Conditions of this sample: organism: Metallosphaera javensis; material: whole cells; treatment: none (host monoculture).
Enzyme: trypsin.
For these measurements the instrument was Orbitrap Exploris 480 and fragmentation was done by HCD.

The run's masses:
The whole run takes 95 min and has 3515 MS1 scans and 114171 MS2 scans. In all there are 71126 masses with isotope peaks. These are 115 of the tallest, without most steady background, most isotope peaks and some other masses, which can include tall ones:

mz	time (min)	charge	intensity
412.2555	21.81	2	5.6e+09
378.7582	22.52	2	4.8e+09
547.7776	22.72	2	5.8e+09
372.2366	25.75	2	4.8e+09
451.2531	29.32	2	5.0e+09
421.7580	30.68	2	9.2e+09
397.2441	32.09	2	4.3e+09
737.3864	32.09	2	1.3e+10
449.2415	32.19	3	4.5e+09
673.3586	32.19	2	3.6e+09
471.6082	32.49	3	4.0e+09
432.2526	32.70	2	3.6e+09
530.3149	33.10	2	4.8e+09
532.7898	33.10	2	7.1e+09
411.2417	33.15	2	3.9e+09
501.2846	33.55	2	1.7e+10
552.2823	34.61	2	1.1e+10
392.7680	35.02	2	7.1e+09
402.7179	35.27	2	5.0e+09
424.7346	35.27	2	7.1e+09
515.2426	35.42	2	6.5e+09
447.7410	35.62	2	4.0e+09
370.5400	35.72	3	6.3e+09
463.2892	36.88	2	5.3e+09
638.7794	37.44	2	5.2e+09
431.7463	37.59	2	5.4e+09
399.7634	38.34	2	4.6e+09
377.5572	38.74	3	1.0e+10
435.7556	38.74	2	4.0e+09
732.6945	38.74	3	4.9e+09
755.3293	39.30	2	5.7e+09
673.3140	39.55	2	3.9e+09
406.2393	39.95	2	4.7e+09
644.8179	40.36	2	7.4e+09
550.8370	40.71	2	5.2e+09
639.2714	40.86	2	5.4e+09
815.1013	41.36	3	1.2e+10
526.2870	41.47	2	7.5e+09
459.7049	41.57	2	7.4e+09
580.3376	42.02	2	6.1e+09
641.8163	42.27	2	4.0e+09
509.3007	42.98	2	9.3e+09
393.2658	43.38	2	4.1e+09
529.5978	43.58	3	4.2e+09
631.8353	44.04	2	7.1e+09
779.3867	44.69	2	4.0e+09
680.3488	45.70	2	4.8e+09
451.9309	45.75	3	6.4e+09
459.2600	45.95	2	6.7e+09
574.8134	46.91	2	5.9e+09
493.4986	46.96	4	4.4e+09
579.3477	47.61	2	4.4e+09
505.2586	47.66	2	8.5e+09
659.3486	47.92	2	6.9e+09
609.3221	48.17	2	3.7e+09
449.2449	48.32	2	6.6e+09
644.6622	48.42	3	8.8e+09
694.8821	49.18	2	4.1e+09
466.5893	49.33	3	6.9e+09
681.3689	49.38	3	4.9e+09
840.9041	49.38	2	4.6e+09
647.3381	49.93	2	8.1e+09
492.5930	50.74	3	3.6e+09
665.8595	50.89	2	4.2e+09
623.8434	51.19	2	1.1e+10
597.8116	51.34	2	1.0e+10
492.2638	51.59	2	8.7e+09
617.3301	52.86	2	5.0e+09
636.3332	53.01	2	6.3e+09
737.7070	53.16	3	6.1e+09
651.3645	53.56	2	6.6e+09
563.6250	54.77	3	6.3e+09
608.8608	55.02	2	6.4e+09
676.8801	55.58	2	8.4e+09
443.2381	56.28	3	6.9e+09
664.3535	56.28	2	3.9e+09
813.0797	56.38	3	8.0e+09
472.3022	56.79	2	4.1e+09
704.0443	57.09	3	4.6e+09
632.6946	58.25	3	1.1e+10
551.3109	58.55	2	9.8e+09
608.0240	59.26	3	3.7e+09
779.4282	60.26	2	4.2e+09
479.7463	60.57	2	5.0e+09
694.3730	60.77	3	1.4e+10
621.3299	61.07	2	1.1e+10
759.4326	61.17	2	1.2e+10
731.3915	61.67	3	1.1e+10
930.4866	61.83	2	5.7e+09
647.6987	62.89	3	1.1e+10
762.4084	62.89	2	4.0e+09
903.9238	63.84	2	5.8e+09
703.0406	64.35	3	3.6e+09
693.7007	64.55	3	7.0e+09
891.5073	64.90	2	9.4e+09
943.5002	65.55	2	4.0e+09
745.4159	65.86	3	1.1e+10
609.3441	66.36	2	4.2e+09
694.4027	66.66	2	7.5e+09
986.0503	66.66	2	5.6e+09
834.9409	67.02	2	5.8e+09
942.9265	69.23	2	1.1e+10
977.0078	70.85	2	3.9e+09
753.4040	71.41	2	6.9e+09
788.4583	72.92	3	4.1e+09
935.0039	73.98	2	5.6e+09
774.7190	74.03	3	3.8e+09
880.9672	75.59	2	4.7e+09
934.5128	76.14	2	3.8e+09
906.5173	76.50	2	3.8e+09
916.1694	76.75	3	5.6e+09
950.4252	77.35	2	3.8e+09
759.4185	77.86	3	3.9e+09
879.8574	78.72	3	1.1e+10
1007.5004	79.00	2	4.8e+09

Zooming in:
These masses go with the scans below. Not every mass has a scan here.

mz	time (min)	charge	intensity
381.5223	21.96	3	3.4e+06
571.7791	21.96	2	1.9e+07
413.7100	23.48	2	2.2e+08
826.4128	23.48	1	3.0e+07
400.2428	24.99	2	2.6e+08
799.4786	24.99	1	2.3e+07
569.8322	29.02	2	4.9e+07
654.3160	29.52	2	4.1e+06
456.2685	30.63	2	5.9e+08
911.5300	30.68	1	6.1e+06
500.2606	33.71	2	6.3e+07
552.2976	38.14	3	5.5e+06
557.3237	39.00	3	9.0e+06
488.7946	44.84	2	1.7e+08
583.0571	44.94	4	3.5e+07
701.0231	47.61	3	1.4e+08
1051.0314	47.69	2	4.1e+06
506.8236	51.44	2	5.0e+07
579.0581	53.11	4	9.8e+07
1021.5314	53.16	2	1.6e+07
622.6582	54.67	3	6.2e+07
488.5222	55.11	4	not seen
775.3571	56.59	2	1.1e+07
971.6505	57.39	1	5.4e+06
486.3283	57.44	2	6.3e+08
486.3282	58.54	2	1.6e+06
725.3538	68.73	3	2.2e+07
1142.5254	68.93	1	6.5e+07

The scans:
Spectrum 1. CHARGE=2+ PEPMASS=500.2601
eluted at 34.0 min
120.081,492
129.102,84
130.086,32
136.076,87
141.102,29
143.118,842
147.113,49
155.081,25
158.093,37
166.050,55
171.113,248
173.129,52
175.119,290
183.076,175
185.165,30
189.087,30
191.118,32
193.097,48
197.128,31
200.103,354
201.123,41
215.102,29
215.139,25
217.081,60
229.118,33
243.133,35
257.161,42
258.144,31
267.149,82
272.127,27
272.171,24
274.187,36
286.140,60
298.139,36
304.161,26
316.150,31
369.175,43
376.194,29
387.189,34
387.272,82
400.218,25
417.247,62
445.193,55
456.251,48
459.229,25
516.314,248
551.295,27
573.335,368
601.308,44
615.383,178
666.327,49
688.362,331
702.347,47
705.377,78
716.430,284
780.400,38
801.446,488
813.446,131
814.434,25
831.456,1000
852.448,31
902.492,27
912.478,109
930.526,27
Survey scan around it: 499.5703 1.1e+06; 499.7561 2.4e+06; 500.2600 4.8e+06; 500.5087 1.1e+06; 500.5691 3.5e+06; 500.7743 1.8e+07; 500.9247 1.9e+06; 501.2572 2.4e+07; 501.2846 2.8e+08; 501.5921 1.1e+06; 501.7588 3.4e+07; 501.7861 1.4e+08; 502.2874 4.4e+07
Proposed peptide: FFTNTIEK 90%
Interpreted peaks: [(120.08, "F immonium"), (688.36, "y(6)-NH3"), (129.10, "y(1)-H2O"), (267.15, "a(2)"), (705.38, "y(6)"), (147.11, "y(1)"), (130.09, "y(1)-NH3"), (852.45, "y(7)"), (258.14, "y(2)-H2O")]
Probably mixed in: AQLDGVLER [z=2] - y(1) 175.12, b(2) 200.10, y(2) 304.16, y(3) 417.25, y(4) 516.31, y(5) 573.34, y(7) 801.45

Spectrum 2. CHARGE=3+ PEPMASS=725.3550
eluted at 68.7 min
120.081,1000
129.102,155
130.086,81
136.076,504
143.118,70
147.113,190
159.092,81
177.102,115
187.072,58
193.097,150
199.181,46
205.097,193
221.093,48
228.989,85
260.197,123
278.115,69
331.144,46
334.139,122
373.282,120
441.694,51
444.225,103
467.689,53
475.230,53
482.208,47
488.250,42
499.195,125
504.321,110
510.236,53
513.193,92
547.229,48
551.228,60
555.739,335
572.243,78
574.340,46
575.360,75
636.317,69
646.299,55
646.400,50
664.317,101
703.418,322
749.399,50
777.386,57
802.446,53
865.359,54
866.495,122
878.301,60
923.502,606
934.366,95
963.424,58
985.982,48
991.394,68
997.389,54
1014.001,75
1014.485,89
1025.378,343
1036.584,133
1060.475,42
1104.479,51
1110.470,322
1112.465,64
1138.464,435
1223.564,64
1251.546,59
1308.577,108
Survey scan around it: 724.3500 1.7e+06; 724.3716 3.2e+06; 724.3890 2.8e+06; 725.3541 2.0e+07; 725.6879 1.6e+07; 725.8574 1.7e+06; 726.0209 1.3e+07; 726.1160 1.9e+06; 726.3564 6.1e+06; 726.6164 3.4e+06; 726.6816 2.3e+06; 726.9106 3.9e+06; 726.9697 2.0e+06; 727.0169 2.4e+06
Proposed peptide: FGEMERDC[Carbamidomethyl]LIGYGAAMLIK 99%
Interpreted peaks: [(120.08, "F immonium"), (923.50, "y(9)"), (136.08, "Y immonium"), (1138.46, "b(9)"), (1025.38, "b(8)"), (1110.47, "a(9)"), (703.42, "y(7)"), (205.10, "b(2)"), (147.11, "y(1)"), (129.10, "y(1)-H2O"), (193.10, "internal GY-CO"), (1036.58, "y(10)"), (260.20, "y(2)"), (866.50, "y(8)"), (334.14, "b(3)"), (373.28, "y(3)"), (177.10, "a(2)"), (504.32, "y(4)"), (1308.58, "b(11)"), (444.23, "internal C[Carbamidomethyl]LIG"), (513.19, "b(8)++"), (1014.49, "b(18)++"), (130.09, "y(1)-NH3"), (575.36, "y(5)"), (1014.00, "y(18)++"), (278.12, "internal GYG"), (1223.56, "a(10)"), (1251.55, "b(10)"), (187.07, "internal GE"), (865.36, "b(7)"), (997.39, "a(8)"), (646.40, "y(6)"), (221.09, "internal GY"), (331.14, "internal GAAM")]

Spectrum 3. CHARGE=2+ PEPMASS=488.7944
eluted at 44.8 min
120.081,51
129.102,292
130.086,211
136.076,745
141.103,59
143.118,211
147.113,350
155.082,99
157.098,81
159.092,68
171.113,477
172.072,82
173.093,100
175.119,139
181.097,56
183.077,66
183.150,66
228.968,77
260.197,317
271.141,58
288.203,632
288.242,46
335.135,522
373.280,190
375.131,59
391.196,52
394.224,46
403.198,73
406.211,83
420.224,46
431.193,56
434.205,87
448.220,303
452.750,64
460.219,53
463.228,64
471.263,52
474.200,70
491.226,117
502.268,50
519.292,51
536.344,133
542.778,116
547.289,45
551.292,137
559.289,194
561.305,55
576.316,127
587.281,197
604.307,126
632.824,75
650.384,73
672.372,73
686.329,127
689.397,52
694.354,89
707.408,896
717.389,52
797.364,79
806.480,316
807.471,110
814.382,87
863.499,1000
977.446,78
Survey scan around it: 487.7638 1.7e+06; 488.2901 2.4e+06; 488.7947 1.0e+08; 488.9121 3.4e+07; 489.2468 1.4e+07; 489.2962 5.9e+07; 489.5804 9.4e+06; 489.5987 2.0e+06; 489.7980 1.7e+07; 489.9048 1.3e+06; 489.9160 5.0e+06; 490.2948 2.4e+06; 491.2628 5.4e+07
Proposed peptide: LGVGNYIIK 99%
Interpreted peaks: [(863.50, "y(8)"), (707.41, "y(6)"), (136.08, "Y immonium"), (335.14, "internal GNY"), (171.11, "b(2)"), (147.11, "y(1)"), (260.20, "y(2)"), (806.48, "y(7)"), (448.22, "internal GNYI"), (129.10, "y(1)-H2O"), (143.12, "a(2)"), (130.09, "y(1)-NH3"), (587.28, "b(6)-NH3"), (373.28, "y(3)"), (536.34, "y(4)"), (576.32, "a(6)"), (604.31, "b(6)"), (434.21, "internal VGNY"), (172.07, "internal GN"), (157.10, "internal GV"), (650.38, "y(5)"), (271.14, "internal VGN"), (689.40, "a(7)"), (717.39, "b(7)"), (391.20, "internal NYI")]

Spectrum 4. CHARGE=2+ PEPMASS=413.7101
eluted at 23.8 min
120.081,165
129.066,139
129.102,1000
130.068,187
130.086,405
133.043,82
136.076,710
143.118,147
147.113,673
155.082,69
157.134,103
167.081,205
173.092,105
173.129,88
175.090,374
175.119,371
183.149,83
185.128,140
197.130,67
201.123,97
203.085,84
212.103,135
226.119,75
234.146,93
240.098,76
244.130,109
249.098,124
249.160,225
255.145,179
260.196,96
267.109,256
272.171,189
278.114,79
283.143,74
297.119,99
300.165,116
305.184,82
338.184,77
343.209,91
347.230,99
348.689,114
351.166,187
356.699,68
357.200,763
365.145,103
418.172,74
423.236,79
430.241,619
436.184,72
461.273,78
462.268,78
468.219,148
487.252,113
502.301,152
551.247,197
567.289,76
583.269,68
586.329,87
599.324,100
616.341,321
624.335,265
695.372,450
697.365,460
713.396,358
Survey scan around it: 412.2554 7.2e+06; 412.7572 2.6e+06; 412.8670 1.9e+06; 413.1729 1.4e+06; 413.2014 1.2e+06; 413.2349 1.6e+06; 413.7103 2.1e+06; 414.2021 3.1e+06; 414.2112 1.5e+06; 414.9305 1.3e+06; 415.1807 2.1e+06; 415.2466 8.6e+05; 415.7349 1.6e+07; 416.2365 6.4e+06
Proposed peptide: MAYNSIK 95%
Interpreted peaks: [(129.10, "y(1)-H2O"), (136.08, "Y immonium"), (147.11, "y(1)"), (695.37, "y(6)"), (130.09, "y(1)-NH3"), (175.09, "a(2)"), (624.34, "y(5)"), (365.15, "internal YNS"), (347.23, "y(3)"), (260.20, "y(2)"), (203.09, "b(2)"), (461.27, "y(4)"), (436.18, "internal AYNS")]

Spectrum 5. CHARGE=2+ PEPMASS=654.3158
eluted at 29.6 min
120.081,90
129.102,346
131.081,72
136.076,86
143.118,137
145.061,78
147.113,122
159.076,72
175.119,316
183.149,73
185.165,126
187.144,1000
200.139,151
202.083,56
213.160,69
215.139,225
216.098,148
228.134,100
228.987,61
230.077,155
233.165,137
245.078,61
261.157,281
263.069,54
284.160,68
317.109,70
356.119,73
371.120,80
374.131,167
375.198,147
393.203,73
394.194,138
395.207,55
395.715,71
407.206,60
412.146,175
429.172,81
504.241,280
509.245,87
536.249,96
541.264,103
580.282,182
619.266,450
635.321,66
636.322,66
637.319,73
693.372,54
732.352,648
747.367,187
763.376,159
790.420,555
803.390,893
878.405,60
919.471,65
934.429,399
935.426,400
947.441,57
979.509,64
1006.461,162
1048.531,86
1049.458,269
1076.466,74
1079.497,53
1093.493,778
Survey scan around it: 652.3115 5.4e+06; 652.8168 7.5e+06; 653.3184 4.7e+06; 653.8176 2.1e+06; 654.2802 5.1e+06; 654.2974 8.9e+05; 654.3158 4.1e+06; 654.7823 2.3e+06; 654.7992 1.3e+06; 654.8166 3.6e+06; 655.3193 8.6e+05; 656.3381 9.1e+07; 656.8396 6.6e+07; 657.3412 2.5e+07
Proposed peptide: TISAGDQVETMR 99%
Interpreted peaks: [(187.14, "a(2)"), (1093.49, "y(10)"), (935.43, "y(8)"), (175.12, "y(1)"), (215.14, "b(2)"), (1006.46, "y(9)"), (763.38, "y(6)"), (216.10, "internal SAG"), (536.25, "y(4)"), (1076.47, "y(10)-NH3"), (284.16, "b(3)-H2O"), (635.32, "y(5)"), (407.21, "y(3)"), (878.41, "y(7)")]

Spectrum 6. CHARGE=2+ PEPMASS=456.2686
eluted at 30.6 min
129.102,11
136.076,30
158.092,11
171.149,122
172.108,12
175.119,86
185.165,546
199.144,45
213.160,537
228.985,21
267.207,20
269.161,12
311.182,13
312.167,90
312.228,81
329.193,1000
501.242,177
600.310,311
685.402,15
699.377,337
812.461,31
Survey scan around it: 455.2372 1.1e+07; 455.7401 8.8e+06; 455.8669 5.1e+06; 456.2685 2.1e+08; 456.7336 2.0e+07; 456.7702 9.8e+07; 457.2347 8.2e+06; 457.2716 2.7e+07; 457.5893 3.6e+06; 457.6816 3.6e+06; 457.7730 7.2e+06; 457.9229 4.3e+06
Proposed peptide: VLVVGDPGR 99%
Interpreted peaks: [(329.19, "y(3)"), (185.17, "a(2)"), (213.16, "b(2)"), (699.38, "y(7)"), (600.31, "y(6)"), (501.24, "y(5)"), (171.15, "internal VV-CO"), (312.17, "y(3)-NH3"), (175.12, "y(1)"), (312.23, "b(3)"), (199.14, "internal VV"), (812.46, "y(8)"), (311.18, "y(3)-H2O"), (158.09, "y(1)-NH3")]

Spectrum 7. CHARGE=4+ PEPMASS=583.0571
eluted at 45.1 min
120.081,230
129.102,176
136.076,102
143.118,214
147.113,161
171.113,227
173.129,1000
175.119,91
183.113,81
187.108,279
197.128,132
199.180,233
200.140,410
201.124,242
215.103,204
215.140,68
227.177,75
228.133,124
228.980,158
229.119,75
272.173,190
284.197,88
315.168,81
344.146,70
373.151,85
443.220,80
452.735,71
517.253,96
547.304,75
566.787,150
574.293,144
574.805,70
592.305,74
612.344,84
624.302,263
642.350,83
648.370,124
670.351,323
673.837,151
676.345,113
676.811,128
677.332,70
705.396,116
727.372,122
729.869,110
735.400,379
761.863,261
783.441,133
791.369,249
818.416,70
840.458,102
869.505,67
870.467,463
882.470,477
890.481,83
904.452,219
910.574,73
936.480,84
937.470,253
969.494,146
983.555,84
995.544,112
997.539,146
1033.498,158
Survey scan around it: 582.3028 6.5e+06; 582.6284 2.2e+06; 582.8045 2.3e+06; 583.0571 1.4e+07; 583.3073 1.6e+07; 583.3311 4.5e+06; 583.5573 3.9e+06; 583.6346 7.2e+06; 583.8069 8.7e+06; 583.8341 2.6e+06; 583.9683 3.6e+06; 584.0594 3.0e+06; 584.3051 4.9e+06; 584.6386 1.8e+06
Proposed peptide: SLNLK[Methyl]GNE[Methyl]VVDVELDEM[Oxidation]KPR 55%
Interpreted peaks: [(173.13, "a(2)"), (624.30, "y(10)++"), (791.37, "y(6)"), (201.12, "b(2)"), (904.45, "y(7)"), (272.17, "y(2)"), (1033.50, "y(8)"), (673.84, "y(11)++"), (566.79, "y(9)++"), (727.37, "y(6)-CH4SO"), (676.35, "y(5)"), (840.46, "y(7)-CH4SO"), (517.25, "y(8)++"), (175.12, "y(1)"), (612.34, "y(5)-CH4SO"), (983.56, "b(9)"), (183.11, "b(2)-H2O"), (315.17, "b(3)"), (547.30, "y(4)"), (592.31, "y(10)-CH4SO++"), (452.74, "y(7)++"), (344.15, "internal DVE")]

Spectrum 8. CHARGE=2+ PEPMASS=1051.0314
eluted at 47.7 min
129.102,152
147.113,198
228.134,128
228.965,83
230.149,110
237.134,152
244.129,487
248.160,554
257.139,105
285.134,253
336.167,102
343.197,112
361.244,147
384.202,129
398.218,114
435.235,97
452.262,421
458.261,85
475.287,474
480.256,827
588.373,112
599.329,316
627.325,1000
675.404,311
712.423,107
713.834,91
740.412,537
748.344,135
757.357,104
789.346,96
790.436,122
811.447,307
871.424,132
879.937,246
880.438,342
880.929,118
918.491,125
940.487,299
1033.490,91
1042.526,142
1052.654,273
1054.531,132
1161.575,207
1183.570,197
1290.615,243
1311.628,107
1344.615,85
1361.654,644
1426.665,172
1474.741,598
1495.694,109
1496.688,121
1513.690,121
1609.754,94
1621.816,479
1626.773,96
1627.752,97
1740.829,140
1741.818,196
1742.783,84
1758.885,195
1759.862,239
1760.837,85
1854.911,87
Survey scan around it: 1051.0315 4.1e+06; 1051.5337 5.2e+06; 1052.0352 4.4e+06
Proposed peptide: SGVVHFIAENEQDSINITK 99%
Interpreted peaks: [(627.33, "b(6)"), (480.26, "b(5)"), (1361.65, "y(12)"), (1474.74, "y(13)"), (248.16, "y(2)"), (740.41, "b(7)"), (244.13, "b(3)"), (1621.82, "y(14)"), (475.29, "y(4)"), (452.26, "a(5)"), (880.44, "y(15)++ isotope"), (599.33, "a(6)"), (675.40, "y(6)"), (811.45, "b(8)"), (940.49, "b(9)"), (285.13, "internal HF"), (879.94, "y(15)++"), (1290.62, "y(11)"), (1161.58, "y(10)"), (147.11, "y(1)"), (1183.57, "b(11)"), (1741.82, "b(16) isotope"), (1426.67, "b(13)"), (129.10, "y(1)-H2O"), (237.13, "internal VH"), (361.24, "y(3)"), (1042.53, "precursor-NH3++"), (1740.83, "b(16)"), (748.34, "b(14)-H2O++"), (871.42, "y(15)-NH3++"), (1054.53, "b(10)"), (384.20, "internal VHF"), (228.13, "internal IN"), (918.49, "y(8)"), (790.44, "y(7)"), (1496.69, "b(14)-H2O isotope"), (1513.69, "b(14)"), (398.22, "internal HFI"), (343.20, "b(4)"), (588.37, "y(5)"), (230.15, "y(2)-H2O"), (1495.69, "b(14)-H2O"), (1311.63, "b(12)"), (257.14, "internal HF-CO"), (757.36, "b(14)++"), (1626.77, "b(15)"), (1609.75, "b(15)-NH3"), (713.83, "b(13)++"), (1344.62, "y(12)-NH3"), (458.26, "y(4)-NH3")]

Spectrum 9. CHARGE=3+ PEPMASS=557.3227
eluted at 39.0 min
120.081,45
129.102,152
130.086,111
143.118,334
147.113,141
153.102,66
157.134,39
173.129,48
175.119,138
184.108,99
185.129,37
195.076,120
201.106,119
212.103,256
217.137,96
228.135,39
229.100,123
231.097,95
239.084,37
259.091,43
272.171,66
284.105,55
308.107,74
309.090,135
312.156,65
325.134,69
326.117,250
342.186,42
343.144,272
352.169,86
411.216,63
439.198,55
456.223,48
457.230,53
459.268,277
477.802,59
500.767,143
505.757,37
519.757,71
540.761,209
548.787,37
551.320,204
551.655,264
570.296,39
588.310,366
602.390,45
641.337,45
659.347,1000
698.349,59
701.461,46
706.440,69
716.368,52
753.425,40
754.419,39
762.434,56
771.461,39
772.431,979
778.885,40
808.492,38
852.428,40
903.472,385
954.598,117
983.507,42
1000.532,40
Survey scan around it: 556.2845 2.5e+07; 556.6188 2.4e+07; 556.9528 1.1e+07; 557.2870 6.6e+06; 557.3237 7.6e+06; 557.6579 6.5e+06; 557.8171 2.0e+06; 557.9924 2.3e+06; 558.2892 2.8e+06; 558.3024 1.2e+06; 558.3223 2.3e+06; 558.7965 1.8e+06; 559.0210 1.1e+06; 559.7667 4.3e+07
Proposed peptide: EEAMK[Methyl]IPGVVK[Methyl]LAEK 30%; or EEAMK[Methyl]IPGVVKLAE[Methyl]K 10%
The doubt is over which residue is modified.
Interpreted peaks (first sequence): [(551.66, "precursor-NH3+++"), (551.32, "precursor-H2O+++"), (129.10, "y(1)-H2O"), (147.11, "y(1)"), (954.60, "y(9)"), (130.09, "y(1)-NH3"), (231.10, "a(2)"), (706.44, "y(13)++"), (698.35, "b(6)-H2O"), (477.80, "y(9)++"), (762.43, "b(14)++"), (716.37, "b(6)"), (701.46, "y(6)"), (602.39, "y(5)"), (259.09, "b(2)"), (753.43, "b(14)-H2O++"), (852.43, "b(8)-H2O")]

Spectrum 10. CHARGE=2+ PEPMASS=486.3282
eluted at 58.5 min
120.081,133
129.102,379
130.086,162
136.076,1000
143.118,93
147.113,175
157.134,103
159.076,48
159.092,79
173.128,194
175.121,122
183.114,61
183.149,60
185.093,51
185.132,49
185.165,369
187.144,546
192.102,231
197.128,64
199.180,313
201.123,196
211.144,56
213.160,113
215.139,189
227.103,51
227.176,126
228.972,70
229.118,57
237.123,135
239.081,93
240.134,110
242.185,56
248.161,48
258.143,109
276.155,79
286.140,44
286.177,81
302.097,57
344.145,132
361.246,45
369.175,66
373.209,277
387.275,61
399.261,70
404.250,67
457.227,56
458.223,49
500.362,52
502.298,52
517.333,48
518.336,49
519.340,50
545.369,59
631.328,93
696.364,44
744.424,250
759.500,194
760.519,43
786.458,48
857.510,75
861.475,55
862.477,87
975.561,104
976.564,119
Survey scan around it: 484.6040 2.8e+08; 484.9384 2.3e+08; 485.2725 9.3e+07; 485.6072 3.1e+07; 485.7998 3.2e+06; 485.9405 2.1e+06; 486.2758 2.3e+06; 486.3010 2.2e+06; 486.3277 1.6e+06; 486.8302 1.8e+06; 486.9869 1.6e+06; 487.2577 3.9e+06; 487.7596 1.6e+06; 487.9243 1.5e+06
Proposed peptide: VLTLALLTK 85%
Interpreted peaks: [(129.10, "y(1)-H2O"), (185.17, "a(2)"), (759.50, "y(7)"), (147.11, "y(1)"), (130.09, "y(1)-NH3"), (213.16, "b(2)"), (545.37, "y(5)"), (248.16, "y(2)"), (361.25, "y(3)")]

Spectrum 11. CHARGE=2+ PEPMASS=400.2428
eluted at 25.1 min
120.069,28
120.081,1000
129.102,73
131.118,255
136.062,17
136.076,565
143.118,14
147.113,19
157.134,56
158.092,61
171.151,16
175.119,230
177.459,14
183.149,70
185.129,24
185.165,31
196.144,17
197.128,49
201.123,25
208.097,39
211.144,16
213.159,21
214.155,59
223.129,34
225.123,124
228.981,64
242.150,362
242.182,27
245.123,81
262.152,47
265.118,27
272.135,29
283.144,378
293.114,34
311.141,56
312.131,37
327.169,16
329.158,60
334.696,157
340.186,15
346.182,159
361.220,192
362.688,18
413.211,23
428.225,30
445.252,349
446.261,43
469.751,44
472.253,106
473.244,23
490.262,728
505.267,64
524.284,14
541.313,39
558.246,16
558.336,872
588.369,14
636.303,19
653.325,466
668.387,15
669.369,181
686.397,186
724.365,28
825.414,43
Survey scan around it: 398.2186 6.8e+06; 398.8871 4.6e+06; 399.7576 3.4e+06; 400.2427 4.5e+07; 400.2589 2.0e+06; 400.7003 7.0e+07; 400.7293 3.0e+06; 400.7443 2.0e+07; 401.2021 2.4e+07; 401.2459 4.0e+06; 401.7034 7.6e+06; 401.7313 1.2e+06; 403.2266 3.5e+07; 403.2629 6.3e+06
Proposed peptide: IQIVGNR 90%
Interpreted peaks: [(558.34, "y(5)"), (242.15, "b(2)"), (445.25, "y(4)"), (175.12, "y(1)"), (686.40, "y(6)"), (669.37, "y(6)-NH3"), (346.18, "y(3)"), (225.12, "b(2)-NH3"), (158.09, "y(1)-NH3"), (329.16, "y(3)-NH3"), (214.16, "a(2)"), (541.31, "y(5)-NH3"), (223.13, "y(4)++"), (428.23, "y(4)-NH3"), (272.14, "y(2)-NH3")]

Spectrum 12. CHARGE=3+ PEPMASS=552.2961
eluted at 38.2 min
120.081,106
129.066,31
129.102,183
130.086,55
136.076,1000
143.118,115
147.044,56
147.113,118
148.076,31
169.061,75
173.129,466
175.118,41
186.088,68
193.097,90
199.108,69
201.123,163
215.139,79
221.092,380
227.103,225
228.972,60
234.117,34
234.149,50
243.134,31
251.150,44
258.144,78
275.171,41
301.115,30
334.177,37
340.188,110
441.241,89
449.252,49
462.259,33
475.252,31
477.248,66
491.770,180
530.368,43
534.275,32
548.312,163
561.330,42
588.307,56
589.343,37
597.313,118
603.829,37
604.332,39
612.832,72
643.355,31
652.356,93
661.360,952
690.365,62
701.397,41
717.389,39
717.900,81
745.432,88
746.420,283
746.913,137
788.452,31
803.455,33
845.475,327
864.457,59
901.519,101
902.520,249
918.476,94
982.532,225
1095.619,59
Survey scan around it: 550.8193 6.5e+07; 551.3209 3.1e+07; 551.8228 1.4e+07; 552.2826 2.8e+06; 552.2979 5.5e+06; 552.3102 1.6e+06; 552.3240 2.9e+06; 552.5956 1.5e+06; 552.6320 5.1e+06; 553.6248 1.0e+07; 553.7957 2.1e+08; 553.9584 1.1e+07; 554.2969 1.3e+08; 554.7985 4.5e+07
Proposed peptide: YGLPELHAEELKGAK 99%
Interpreted peaks: [(136.08, "Y immonium"), (661.36, "y(12)++"), (221.09, "b(2)"), (845.48, "y(8)"), (227.10, "internal PE"), (982.53, "y(9)"), (129.10, "y(1)-H2O"), (491.77, "y(9)++"), (548.31, "y(10)++"), (201.12, "y(2)-NH3"), (147.11, "y(1)"), (340.19, "internal LPE"), (652.36, "y(12)-H2O++"), (193.10, "a(2)"), (441.24, "y(12)+++"), (717.90, "y(13)++"), (215.14, "internal EL-CO"), (258.14, "y(3)-NH3"), (612.83, "y(11)++"), (199.11, "internal PE-CO"), (477.25, "internal PELH"), (1095.62, "y(10)"), (130.09, "y(1)-NH3"), (251.15, "internal LH"), (275.17, "y(3)"), (604.33, "y(11)-H2O++ isotope"), (334.18, "b(3)"), (603.83, "y(11)-H2O++"), (243.13, "internal EL"), (129.07, "internal GA")]

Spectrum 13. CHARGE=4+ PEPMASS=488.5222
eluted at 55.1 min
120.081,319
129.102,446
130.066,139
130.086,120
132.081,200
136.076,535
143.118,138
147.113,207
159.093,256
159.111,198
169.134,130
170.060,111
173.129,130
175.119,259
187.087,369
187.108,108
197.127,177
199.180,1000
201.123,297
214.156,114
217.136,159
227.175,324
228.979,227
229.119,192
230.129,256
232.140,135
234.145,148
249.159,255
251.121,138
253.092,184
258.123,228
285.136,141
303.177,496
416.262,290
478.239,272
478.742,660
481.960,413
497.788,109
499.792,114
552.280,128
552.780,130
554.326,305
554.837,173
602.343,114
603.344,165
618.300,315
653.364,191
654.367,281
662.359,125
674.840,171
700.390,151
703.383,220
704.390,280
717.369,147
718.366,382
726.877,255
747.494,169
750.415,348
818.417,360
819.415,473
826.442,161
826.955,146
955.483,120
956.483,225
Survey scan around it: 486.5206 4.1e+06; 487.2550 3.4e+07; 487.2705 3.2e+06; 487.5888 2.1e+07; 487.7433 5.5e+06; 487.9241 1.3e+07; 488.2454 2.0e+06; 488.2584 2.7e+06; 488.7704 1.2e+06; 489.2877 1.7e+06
Proposed peptide: not identified

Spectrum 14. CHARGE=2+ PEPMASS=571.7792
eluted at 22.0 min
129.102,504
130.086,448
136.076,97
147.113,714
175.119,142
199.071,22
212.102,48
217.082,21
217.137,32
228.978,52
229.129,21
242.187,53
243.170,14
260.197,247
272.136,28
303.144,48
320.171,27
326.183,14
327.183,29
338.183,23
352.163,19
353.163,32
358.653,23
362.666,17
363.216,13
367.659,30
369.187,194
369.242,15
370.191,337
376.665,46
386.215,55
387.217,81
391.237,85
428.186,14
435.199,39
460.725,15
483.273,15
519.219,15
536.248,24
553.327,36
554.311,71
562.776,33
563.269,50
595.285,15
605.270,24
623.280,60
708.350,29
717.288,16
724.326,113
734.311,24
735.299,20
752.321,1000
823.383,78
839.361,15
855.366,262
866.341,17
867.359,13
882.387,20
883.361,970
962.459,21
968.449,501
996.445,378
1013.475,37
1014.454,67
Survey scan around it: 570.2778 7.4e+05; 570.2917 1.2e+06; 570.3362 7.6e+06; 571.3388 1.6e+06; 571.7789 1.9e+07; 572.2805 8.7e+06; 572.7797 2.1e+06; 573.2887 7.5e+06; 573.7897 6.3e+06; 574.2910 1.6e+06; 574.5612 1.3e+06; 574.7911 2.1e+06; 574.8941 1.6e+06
Proposed peptide: YRDTSEMLK 99%
Interpreted peaks: [(752.32, "b(6)"), (883.36, "b(7)"), (147.11, "y(1)"), (129.10, "y(1)-H2O"), (968.45, "a(8)"), (130.09, "y(1)-NH3"), (996.45, "b(8)"), (855.37, "a(7)"), (260.20, "y(2)"), (724.33, "a(6)"), (136.08, "Y immonium"), (391.24, "y(3)"), (823.38, "y(7)"), (623.28, "b(5)"), (242.19, "y(2)-H2O"), (563.27, "precursor-NH3++"), (303.14, "b(2)-NH3"), (376.67, "b(6)++"), (435.20, "b(3)"), (562.78, "precursor-H2O++"), (367.66, "b(6)-H2O++"), (272.14, "internal RD"), (320.17, "b(2)"), (536.25, "b(4)"), (734.31, "b(6)-H2O"), (605.27, "b(5)-H2O"), (199.07, "internal DT-H2O"), (217.08, "internal DT"), (962.46, "y(8)-NH3"), (735.30, "b(6)-NH3"), (866.34, "b(7)-NH3"), (519.22, "b(4)-NH3"), (595.29, "a(5)"), (243.17, "y(2)-NH3")]

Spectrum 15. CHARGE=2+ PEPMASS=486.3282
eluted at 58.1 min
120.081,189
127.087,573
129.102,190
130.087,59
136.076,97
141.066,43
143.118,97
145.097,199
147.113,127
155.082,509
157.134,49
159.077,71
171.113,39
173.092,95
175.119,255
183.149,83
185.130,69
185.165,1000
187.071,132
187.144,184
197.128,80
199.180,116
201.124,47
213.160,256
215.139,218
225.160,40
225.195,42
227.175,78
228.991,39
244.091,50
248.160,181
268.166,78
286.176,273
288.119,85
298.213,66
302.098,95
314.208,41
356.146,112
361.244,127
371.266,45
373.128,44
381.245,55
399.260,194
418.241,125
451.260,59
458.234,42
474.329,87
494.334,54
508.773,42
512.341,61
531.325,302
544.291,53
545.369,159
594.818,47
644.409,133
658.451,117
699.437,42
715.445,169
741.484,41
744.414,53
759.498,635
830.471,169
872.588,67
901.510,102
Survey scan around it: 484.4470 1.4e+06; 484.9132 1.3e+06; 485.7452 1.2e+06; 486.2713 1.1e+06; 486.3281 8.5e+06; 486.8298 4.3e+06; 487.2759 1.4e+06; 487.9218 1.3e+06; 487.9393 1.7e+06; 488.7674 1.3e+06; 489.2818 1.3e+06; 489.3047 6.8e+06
The same precursor as scan 10 and at about the same time. Recurring here: scan 10's b(2), y(1), y(2), y(3), y(5) and y(7).
Proposed peptide: VLTLALLTK 99%
Interpreted peaks: [(185.17, "a(2)"), (759.50, "y(7)"), (286.18, "internal TLA"), (213.16, "b(2)"), (399.26, "internal LTLA"), (129.10, "y(1)-H2O"), (248.16, "y(2)"), (545.37, "y(5)"), (361.24, "y(3)"), (147.11, "y(1)"), (658.45, "y(6)"), (474.33, "y(4)"), (268.17, "internal TLA-H2O"), (872.59, "y(8)"), (298.21, "internal LAL"), (130.09, "y(1)-NH3"), (314.21, "b(3)"), (741.48, "y(7)-H2O")]

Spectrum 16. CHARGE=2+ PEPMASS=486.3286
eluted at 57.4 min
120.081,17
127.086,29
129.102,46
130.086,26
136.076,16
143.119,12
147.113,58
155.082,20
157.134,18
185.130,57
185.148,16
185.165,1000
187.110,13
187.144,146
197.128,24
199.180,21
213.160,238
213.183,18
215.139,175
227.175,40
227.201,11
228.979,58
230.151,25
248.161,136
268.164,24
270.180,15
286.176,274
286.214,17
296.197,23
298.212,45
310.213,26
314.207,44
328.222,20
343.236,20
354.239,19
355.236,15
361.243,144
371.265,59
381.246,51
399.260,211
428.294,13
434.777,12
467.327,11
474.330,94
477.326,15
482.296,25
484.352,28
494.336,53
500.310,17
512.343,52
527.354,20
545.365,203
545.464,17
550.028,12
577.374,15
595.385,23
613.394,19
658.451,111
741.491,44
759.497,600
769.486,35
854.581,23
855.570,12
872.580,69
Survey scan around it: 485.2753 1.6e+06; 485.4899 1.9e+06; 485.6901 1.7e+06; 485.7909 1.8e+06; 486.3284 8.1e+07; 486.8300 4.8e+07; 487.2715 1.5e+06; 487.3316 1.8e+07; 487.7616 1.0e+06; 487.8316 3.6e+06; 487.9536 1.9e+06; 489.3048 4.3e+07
The same precursor as scan 10. Shared peaks include that scan's b(2), y(1), y(2), y(3), y(5) and y(7).
Proposed peptide: VLTLALLTK 99%
Interpreted peaks: [(185.17, "a(2)"), (759.50, "y(7)"), (286.18, "internal TLA"), (213.16, "b(2)"), (399.26, "internal LTLA"), (545.37, "y(5)"), (215.14, "internal LT"), (187.14, "internal LT-CO"), (361.24, "y(3)"), (248.16, "y(2)"), (658.45, "y(6)"), (474.33, "y(4)"), (872.58, "y(8)"), (147.11, "y(1)"), (185.13, "internal LA"), (129.10, "y(1)-H2O"), (298.21, "internal LAL"), (314.21, "b(3)"), (741.49, "y(7)-H2O"), (227.18, "internal LL"), (310.21, "internal LTL-H2O"), (130.09, "y(1)-NH3"), (230.15, "y(2)-H2O"), (268.16, "internal TLA-H2O"), (197.13, "internal LT-H2O"), (296.20, "b(3)-H2O"), (199.18, "internal LL-CO"), (343.24, "y(3)-H2O"), (527.35, "y(5)-H2O"), (328.22, "internal LTL"), (157.13, "internal LA-CO"), (286.21, "a(3)"), (477.33, "precursor-H2O++")]

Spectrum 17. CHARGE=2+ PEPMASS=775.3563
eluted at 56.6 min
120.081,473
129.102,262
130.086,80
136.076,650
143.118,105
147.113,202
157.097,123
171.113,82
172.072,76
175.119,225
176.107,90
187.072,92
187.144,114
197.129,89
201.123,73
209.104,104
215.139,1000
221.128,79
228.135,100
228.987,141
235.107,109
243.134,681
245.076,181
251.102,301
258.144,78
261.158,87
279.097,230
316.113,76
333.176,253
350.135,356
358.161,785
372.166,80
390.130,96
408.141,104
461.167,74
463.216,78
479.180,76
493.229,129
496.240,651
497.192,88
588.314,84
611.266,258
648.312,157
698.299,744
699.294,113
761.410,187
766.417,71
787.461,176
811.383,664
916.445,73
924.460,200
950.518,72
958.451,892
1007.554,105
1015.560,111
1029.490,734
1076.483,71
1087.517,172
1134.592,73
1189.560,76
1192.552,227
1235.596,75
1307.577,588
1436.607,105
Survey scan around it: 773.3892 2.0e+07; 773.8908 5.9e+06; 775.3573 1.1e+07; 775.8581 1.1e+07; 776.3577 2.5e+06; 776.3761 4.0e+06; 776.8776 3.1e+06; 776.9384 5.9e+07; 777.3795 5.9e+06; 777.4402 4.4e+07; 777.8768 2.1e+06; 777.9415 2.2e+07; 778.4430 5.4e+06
Proposed peptide: LEDYAFLSDYGEK 99%
Interpreted peaks: [(215.14, "a(2)"), (958.45, "y(8)"), (358.16, "b(3)"), (698.30, "y(6)"), (1029.49, "y(9)"), (243.13, "b(2)"), (811.38, "y(7)"), (496.24, "y(4)"), (136.08, "Y immonium"), (1307.58, "y(11)"), (120.08, "F immonium"), (350.14, "internal DYA"), (251.10, "internal DY-CO"), (129.10, "y(1)-H2O"), (611.27, "y(5)"), (333.18, "y(3)"), (279.10, "internal DY"), (1192.55, "y(10)"), (147.11, "y(1)"), (245.08, "internal ED"), (235.11, "internal YA"), (408.14, "internal EDY"), (390.13, "internal EDY-H2O"), (187.07, "internal GE"), (261.16, "internal FL"), (130.09, "y(1)-NH3"), (463.22, "internal FLSD"), (258.14, "y(2)-H2O"), (479.18, "internal EDYA"), (201.12, "internal LS")]

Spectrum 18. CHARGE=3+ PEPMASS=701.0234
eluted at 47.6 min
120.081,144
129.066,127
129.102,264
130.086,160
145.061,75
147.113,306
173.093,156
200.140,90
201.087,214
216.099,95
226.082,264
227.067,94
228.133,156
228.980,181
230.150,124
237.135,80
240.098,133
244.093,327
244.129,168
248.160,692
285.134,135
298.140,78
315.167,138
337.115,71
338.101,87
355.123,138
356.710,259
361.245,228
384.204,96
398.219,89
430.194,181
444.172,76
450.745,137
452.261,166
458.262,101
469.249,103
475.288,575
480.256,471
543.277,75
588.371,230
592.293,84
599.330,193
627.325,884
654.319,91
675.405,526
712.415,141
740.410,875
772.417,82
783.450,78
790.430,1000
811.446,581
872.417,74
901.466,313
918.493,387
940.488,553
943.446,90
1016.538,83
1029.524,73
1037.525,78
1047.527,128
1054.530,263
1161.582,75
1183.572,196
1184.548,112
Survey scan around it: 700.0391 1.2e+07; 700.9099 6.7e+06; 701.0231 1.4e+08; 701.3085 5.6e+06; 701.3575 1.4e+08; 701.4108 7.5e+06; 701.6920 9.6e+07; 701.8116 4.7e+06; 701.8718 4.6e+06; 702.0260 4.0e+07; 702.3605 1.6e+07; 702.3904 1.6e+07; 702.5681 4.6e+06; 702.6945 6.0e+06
Same neutral mass as scan 8, in a different charge state and at about the same time. Shared peaks include that scan's y(2), y(3), y(4), y(5), y(6), y(7), y(8) and y(10).
Proposed peptide: SGVVHFIAENEQDSINITK 99%
Interpreted peaks: [(790.43, "y(7)"), (627.33, "b(6)"), (740.41, "b(7)"), (248.16, "y(2)"), (811.45, "b(8)"), (475.29, "y(4)"), (940.49, "b(9)"), (675.41, "y(6)"), (480.26, "b(5)"), (918.49, "y(8)"), (244.09, "internal EN"), (901.47, "y(8)-NH3"), (147.11, "y(1)"), (129.10, "y(1)-H2O"), (226.08, "internal EN-H2O"), (1054.53, "b(10)"), (588.37, "y(5)"), (361.25, "y(3)"), (201.09, "internal AE"), (1183.57, "b(11)"), (599.33, "a(6)"), (430.19, "internal DSIN"), (244.13, "b(3)"), (452.26, "a(5)"), (130.09, "y(1)-NH3"), (228.13, "internal IN"), (173.09, "internal AE-CO"), (120.08, "F immonium"), (712.42, "a(7)"), (315.17, "internal SIN"), (450.75, "y(8)-H2O++"), (285.13, "internal HF"), (1047.53, "y(9)"), (230.15, "y(2)-H2O"), (458.26, "y(4)-NH3"), (384.20, "internal VHF"), (216.10, "internal EN-CO"), (200.14, "internal IN-CO"), (398.22, "internal HFI"), (592.29, "b(11)++"), (772.42, "y(7)-H2O"), (237.14, "internal VH"), (783.45, "a(8)"), (444.17, "internal AENE"), (145.06, "b(2)"), (1161.58, "y(10)"), (1029.52, "y(9)-H2O")]

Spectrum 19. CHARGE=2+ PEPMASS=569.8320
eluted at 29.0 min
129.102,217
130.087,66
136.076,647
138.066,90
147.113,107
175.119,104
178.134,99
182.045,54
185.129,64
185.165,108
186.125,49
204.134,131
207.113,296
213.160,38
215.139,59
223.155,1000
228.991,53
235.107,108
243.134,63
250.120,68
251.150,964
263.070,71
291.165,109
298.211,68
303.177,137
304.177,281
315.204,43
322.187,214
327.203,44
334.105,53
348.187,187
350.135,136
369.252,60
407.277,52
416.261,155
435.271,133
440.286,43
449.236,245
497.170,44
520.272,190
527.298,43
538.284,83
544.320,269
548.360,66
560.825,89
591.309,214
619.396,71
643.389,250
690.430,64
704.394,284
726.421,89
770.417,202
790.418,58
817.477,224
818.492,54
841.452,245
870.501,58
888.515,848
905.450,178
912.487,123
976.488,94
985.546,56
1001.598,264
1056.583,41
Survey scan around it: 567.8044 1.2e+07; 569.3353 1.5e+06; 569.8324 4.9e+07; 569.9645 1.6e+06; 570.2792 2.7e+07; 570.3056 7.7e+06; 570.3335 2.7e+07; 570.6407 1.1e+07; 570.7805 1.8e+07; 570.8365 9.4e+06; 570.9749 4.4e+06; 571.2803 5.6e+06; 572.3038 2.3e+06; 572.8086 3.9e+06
Proposed peptide: HLAILAATGSGK 99%
Interpreted peaks: [(223.16, "a(2)"), (251.15, "b(2)"), (888.52, "y(10)"), (704.39, "y(8)"), (304.18, "b(3)-H2O"), (1001.60, "y(11)"), (449.24, "y(5)"), (817.48, "y(9)"), (129.10, "y(1)-H2O"), (322.19, "b(3)"), (591.31, "y(7)"), (520.27, "y(6)"), (348.19, "y(4)"), (435.27, "b(4)"), (204.13, "y(2)"), (291.17, "y(3)"), (147.11, "y(1)"), (560.83, "precursor-H2O++"), (619.40, "b(6)"), (298.21, "internal LAI"), (130.09, "y(1)-NH3"), (548.36, "b(5)"), (690.43, "b(7)"), (185.13, "internal LA"), (369.25, "internal AILA"), (870.50, "y(10)-H2O"), (407.28, "a(4)"), (186.13, "y(2)-H2O")]
Probably mixed in: YADM[Oxidation]VQIGAR [z=2] - y(1) 175.12, b(2) 235.11, y(3) 303.18, b(3) 350.14, y(4) 416.26, b(4) 497.17, y(5) 544.32, y(6) 643.39, y(7) 790.42, y(8) 905.45, y(9) 976.49

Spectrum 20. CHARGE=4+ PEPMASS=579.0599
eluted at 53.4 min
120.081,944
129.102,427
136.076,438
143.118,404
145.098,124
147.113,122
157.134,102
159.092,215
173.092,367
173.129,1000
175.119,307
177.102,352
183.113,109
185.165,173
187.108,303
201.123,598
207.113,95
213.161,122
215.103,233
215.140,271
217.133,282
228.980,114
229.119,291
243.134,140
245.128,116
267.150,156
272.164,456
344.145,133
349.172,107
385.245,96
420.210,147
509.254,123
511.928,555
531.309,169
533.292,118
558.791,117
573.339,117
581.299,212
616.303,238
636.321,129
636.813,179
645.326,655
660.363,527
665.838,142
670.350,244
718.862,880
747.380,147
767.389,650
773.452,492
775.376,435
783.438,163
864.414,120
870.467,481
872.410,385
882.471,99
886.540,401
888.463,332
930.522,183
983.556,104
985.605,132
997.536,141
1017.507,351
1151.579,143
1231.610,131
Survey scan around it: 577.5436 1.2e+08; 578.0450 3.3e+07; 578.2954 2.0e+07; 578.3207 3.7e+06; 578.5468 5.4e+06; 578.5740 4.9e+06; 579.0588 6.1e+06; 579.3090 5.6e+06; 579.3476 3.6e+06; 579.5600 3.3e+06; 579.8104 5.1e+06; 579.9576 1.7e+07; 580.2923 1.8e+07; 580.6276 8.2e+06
Proposed peptide: unidentified

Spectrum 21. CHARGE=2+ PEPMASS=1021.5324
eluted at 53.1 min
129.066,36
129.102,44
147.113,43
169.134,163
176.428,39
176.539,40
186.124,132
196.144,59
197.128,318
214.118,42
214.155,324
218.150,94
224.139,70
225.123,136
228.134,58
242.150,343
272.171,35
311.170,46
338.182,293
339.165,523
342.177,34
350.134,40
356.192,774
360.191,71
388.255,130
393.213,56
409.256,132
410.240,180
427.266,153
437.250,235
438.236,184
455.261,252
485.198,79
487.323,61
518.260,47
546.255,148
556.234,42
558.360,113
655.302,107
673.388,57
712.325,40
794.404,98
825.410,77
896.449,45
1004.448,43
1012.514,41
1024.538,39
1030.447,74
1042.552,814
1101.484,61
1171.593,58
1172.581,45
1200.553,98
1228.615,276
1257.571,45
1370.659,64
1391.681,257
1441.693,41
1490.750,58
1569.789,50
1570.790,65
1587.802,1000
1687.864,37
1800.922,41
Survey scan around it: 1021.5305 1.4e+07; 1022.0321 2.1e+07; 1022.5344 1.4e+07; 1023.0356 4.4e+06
Proposed peptide: QINVPVYGEPGSQDAVGIAK 99%
Interpreted peaks: [(1587.80, "y(16)"), (1042.55, "y(11)"), (356.19, "b(3)"), (339.17, "b(3)-NH3"), (242.15, "b(2)"), (214.16, "a(2)"), (197.13, "internal VP"), (338.18, "b(3)-H2O"), (1228.62, "y(13)"), (1391.68, "y(14)"), (455.26, "b(4)"), (437.25, "b(4)-H2O"), (438.24, "b(4)-NH3"), (410.24, "internal NVPV"), (169.13, "internal VP-CO"), (427.27, "a(4)"), (546.26, "internal PVYGE"), (225.12, "b(2)-NH3"), (186.12, "internal NV-CO"), (388.26, "y(4)"), (558.36, "y(6)"), (794.40, "y(16)++"), (218.15, "y(2)"), (485.20, "internal PGSQD"), (360.19, "internal PVY"), (224.14, "b(2)-H2O"), (1570.79, "y(16)-H2O isotope"), (487.32, "y(5)"), (228.13, "internal IN"), (1490.75, "y(15)"), (1171.59, "y(12)"), (673.39, "y(7)"), (1569.79, "y(16)-H2O"), (311.17, "internal NVP"), (129.10, "y(1)-H2O"), (147.11, "y(1)"), (214.12, "internal NV"), (556.23, "internal PGSQDA"), (1800.92, "y(18)"), (350.13, "internal YGE"), (1024.54, "y(11)-H2O")]

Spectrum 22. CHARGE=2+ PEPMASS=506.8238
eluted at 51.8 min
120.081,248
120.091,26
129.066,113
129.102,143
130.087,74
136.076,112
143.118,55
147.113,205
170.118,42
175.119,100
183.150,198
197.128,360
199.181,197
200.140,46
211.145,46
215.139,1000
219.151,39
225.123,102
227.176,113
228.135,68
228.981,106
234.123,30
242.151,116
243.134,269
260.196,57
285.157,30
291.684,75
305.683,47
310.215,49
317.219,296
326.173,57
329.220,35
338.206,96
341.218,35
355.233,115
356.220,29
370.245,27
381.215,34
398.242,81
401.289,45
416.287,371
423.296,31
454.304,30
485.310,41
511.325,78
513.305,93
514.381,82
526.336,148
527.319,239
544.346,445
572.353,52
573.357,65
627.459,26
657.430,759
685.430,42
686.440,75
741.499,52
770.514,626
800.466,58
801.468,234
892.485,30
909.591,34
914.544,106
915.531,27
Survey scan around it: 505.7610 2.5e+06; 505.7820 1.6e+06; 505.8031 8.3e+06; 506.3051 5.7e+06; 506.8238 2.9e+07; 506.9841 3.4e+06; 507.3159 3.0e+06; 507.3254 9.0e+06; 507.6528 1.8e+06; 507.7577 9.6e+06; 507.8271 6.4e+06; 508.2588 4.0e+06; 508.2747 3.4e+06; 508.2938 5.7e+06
Proposed peptide: EIIIQVGLK 99%
Interpreted peaks: [(215.14, "a(2)"), (657.43, "y(6)"), (770.51, "y(7)"), (544.35, "y(5)"), (416.29, "y(4)"), (317.22, "y(3)"), (243.13, "b(2)"), (527.32, "y(5)-NH3"), (147.11, "y(1)"), (199.18, "internal II-CO"), (129.10, "y(1)-H2O"), (242.15, "internal IQ"), (355.23, "internal IIQ"), (227.18, "internal II"), (225.12, "b(2)-H2O"), (338.21, "b(3)-H2O"), (398.24, "internal IQVG"), (130.09, "y(1)-NH3"), (228.14, "internal QV"), (260.20, "y(2)"), (200.14, "internal QV-CO"), (329.22, "y(6)++"), (341.22, "internal IQV"), (454.30, "internal IIQV"), (285.16, "internal QVG"), (356.22, "b(3)")]

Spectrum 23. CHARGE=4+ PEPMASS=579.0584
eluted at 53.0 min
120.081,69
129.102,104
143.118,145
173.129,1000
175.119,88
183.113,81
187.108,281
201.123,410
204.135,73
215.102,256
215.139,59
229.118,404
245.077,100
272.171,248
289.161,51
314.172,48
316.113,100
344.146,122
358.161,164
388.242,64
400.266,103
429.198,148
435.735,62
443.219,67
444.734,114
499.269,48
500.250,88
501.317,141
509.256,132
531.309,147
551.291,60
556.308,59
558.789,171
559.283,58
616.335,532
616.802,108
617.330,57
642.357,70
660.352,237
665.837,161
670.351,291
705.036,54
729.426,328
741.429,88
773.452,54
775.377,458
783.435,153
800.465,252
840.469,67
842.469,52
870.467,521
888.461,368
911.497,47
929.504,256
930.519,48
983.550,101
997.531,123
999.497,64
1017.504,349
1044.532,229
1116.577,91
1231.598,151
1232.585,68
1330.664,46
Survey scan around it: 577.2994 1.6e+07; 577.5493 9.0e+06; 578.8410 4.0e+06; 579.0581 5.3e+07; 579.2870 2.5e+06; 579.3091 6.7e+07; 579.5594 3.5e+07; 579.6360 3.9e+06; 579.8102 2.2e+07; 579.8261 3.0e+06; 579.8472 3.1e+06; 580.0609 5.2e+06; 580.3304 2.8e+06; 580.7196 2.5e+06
Proposed peptide: none found

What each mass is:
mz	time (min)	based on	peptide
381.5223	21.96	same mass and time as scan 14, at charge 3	YRDTSEMLK
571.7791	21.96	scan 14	YRDTSEMLK
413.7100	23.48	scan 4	MAYNSIK
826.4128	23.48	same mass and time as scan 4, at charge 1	MAYNSIK
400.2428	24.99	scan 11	IQIVGNR
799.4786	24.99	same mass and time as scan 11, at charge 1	IQIVGNR
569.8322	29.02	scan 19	HLAILAATGSGK
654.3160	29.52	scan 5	TISAGDQVETMR
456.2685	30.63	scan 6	VLVVGDPGR
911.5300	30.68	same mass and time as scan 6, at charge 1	VLVVGDPGR
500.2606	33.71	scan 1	FFTNTIEK
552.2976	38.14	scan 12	YGLPELHAEELKGAK
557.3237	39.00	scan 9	EEAMK[Methyl]IPGVVK[Methyl]LAEK (only a guess)
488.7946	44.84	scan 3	LGVGNYIIK
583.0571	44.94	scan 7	SLNLK[Methyl]GNE[Methyl]VVDVELDEM[Oxidation]KPR (uncertain)
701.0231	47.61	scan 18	SGVVHFIAENEQDSINITK
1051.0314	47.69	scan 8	SGVVHFIAENEQDSINITK
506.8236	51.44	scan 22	EIIIQVGLK
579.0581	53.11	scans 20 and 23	no label
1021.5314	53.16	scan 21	QINVPVYGEPGSQDAVGIAK
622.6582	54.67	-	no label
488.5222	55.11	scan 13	no label
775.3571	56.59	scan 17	LEDYAFLSDYGEK
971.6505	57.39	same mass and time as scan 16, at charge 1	VLTLALLTK
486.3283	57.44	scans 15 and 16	VLTLALLTK
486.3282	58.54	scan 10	VLTLALLTK
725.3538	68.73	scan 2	FGEMERDC[Carbamidomethyl]LIGYGAAMLIK
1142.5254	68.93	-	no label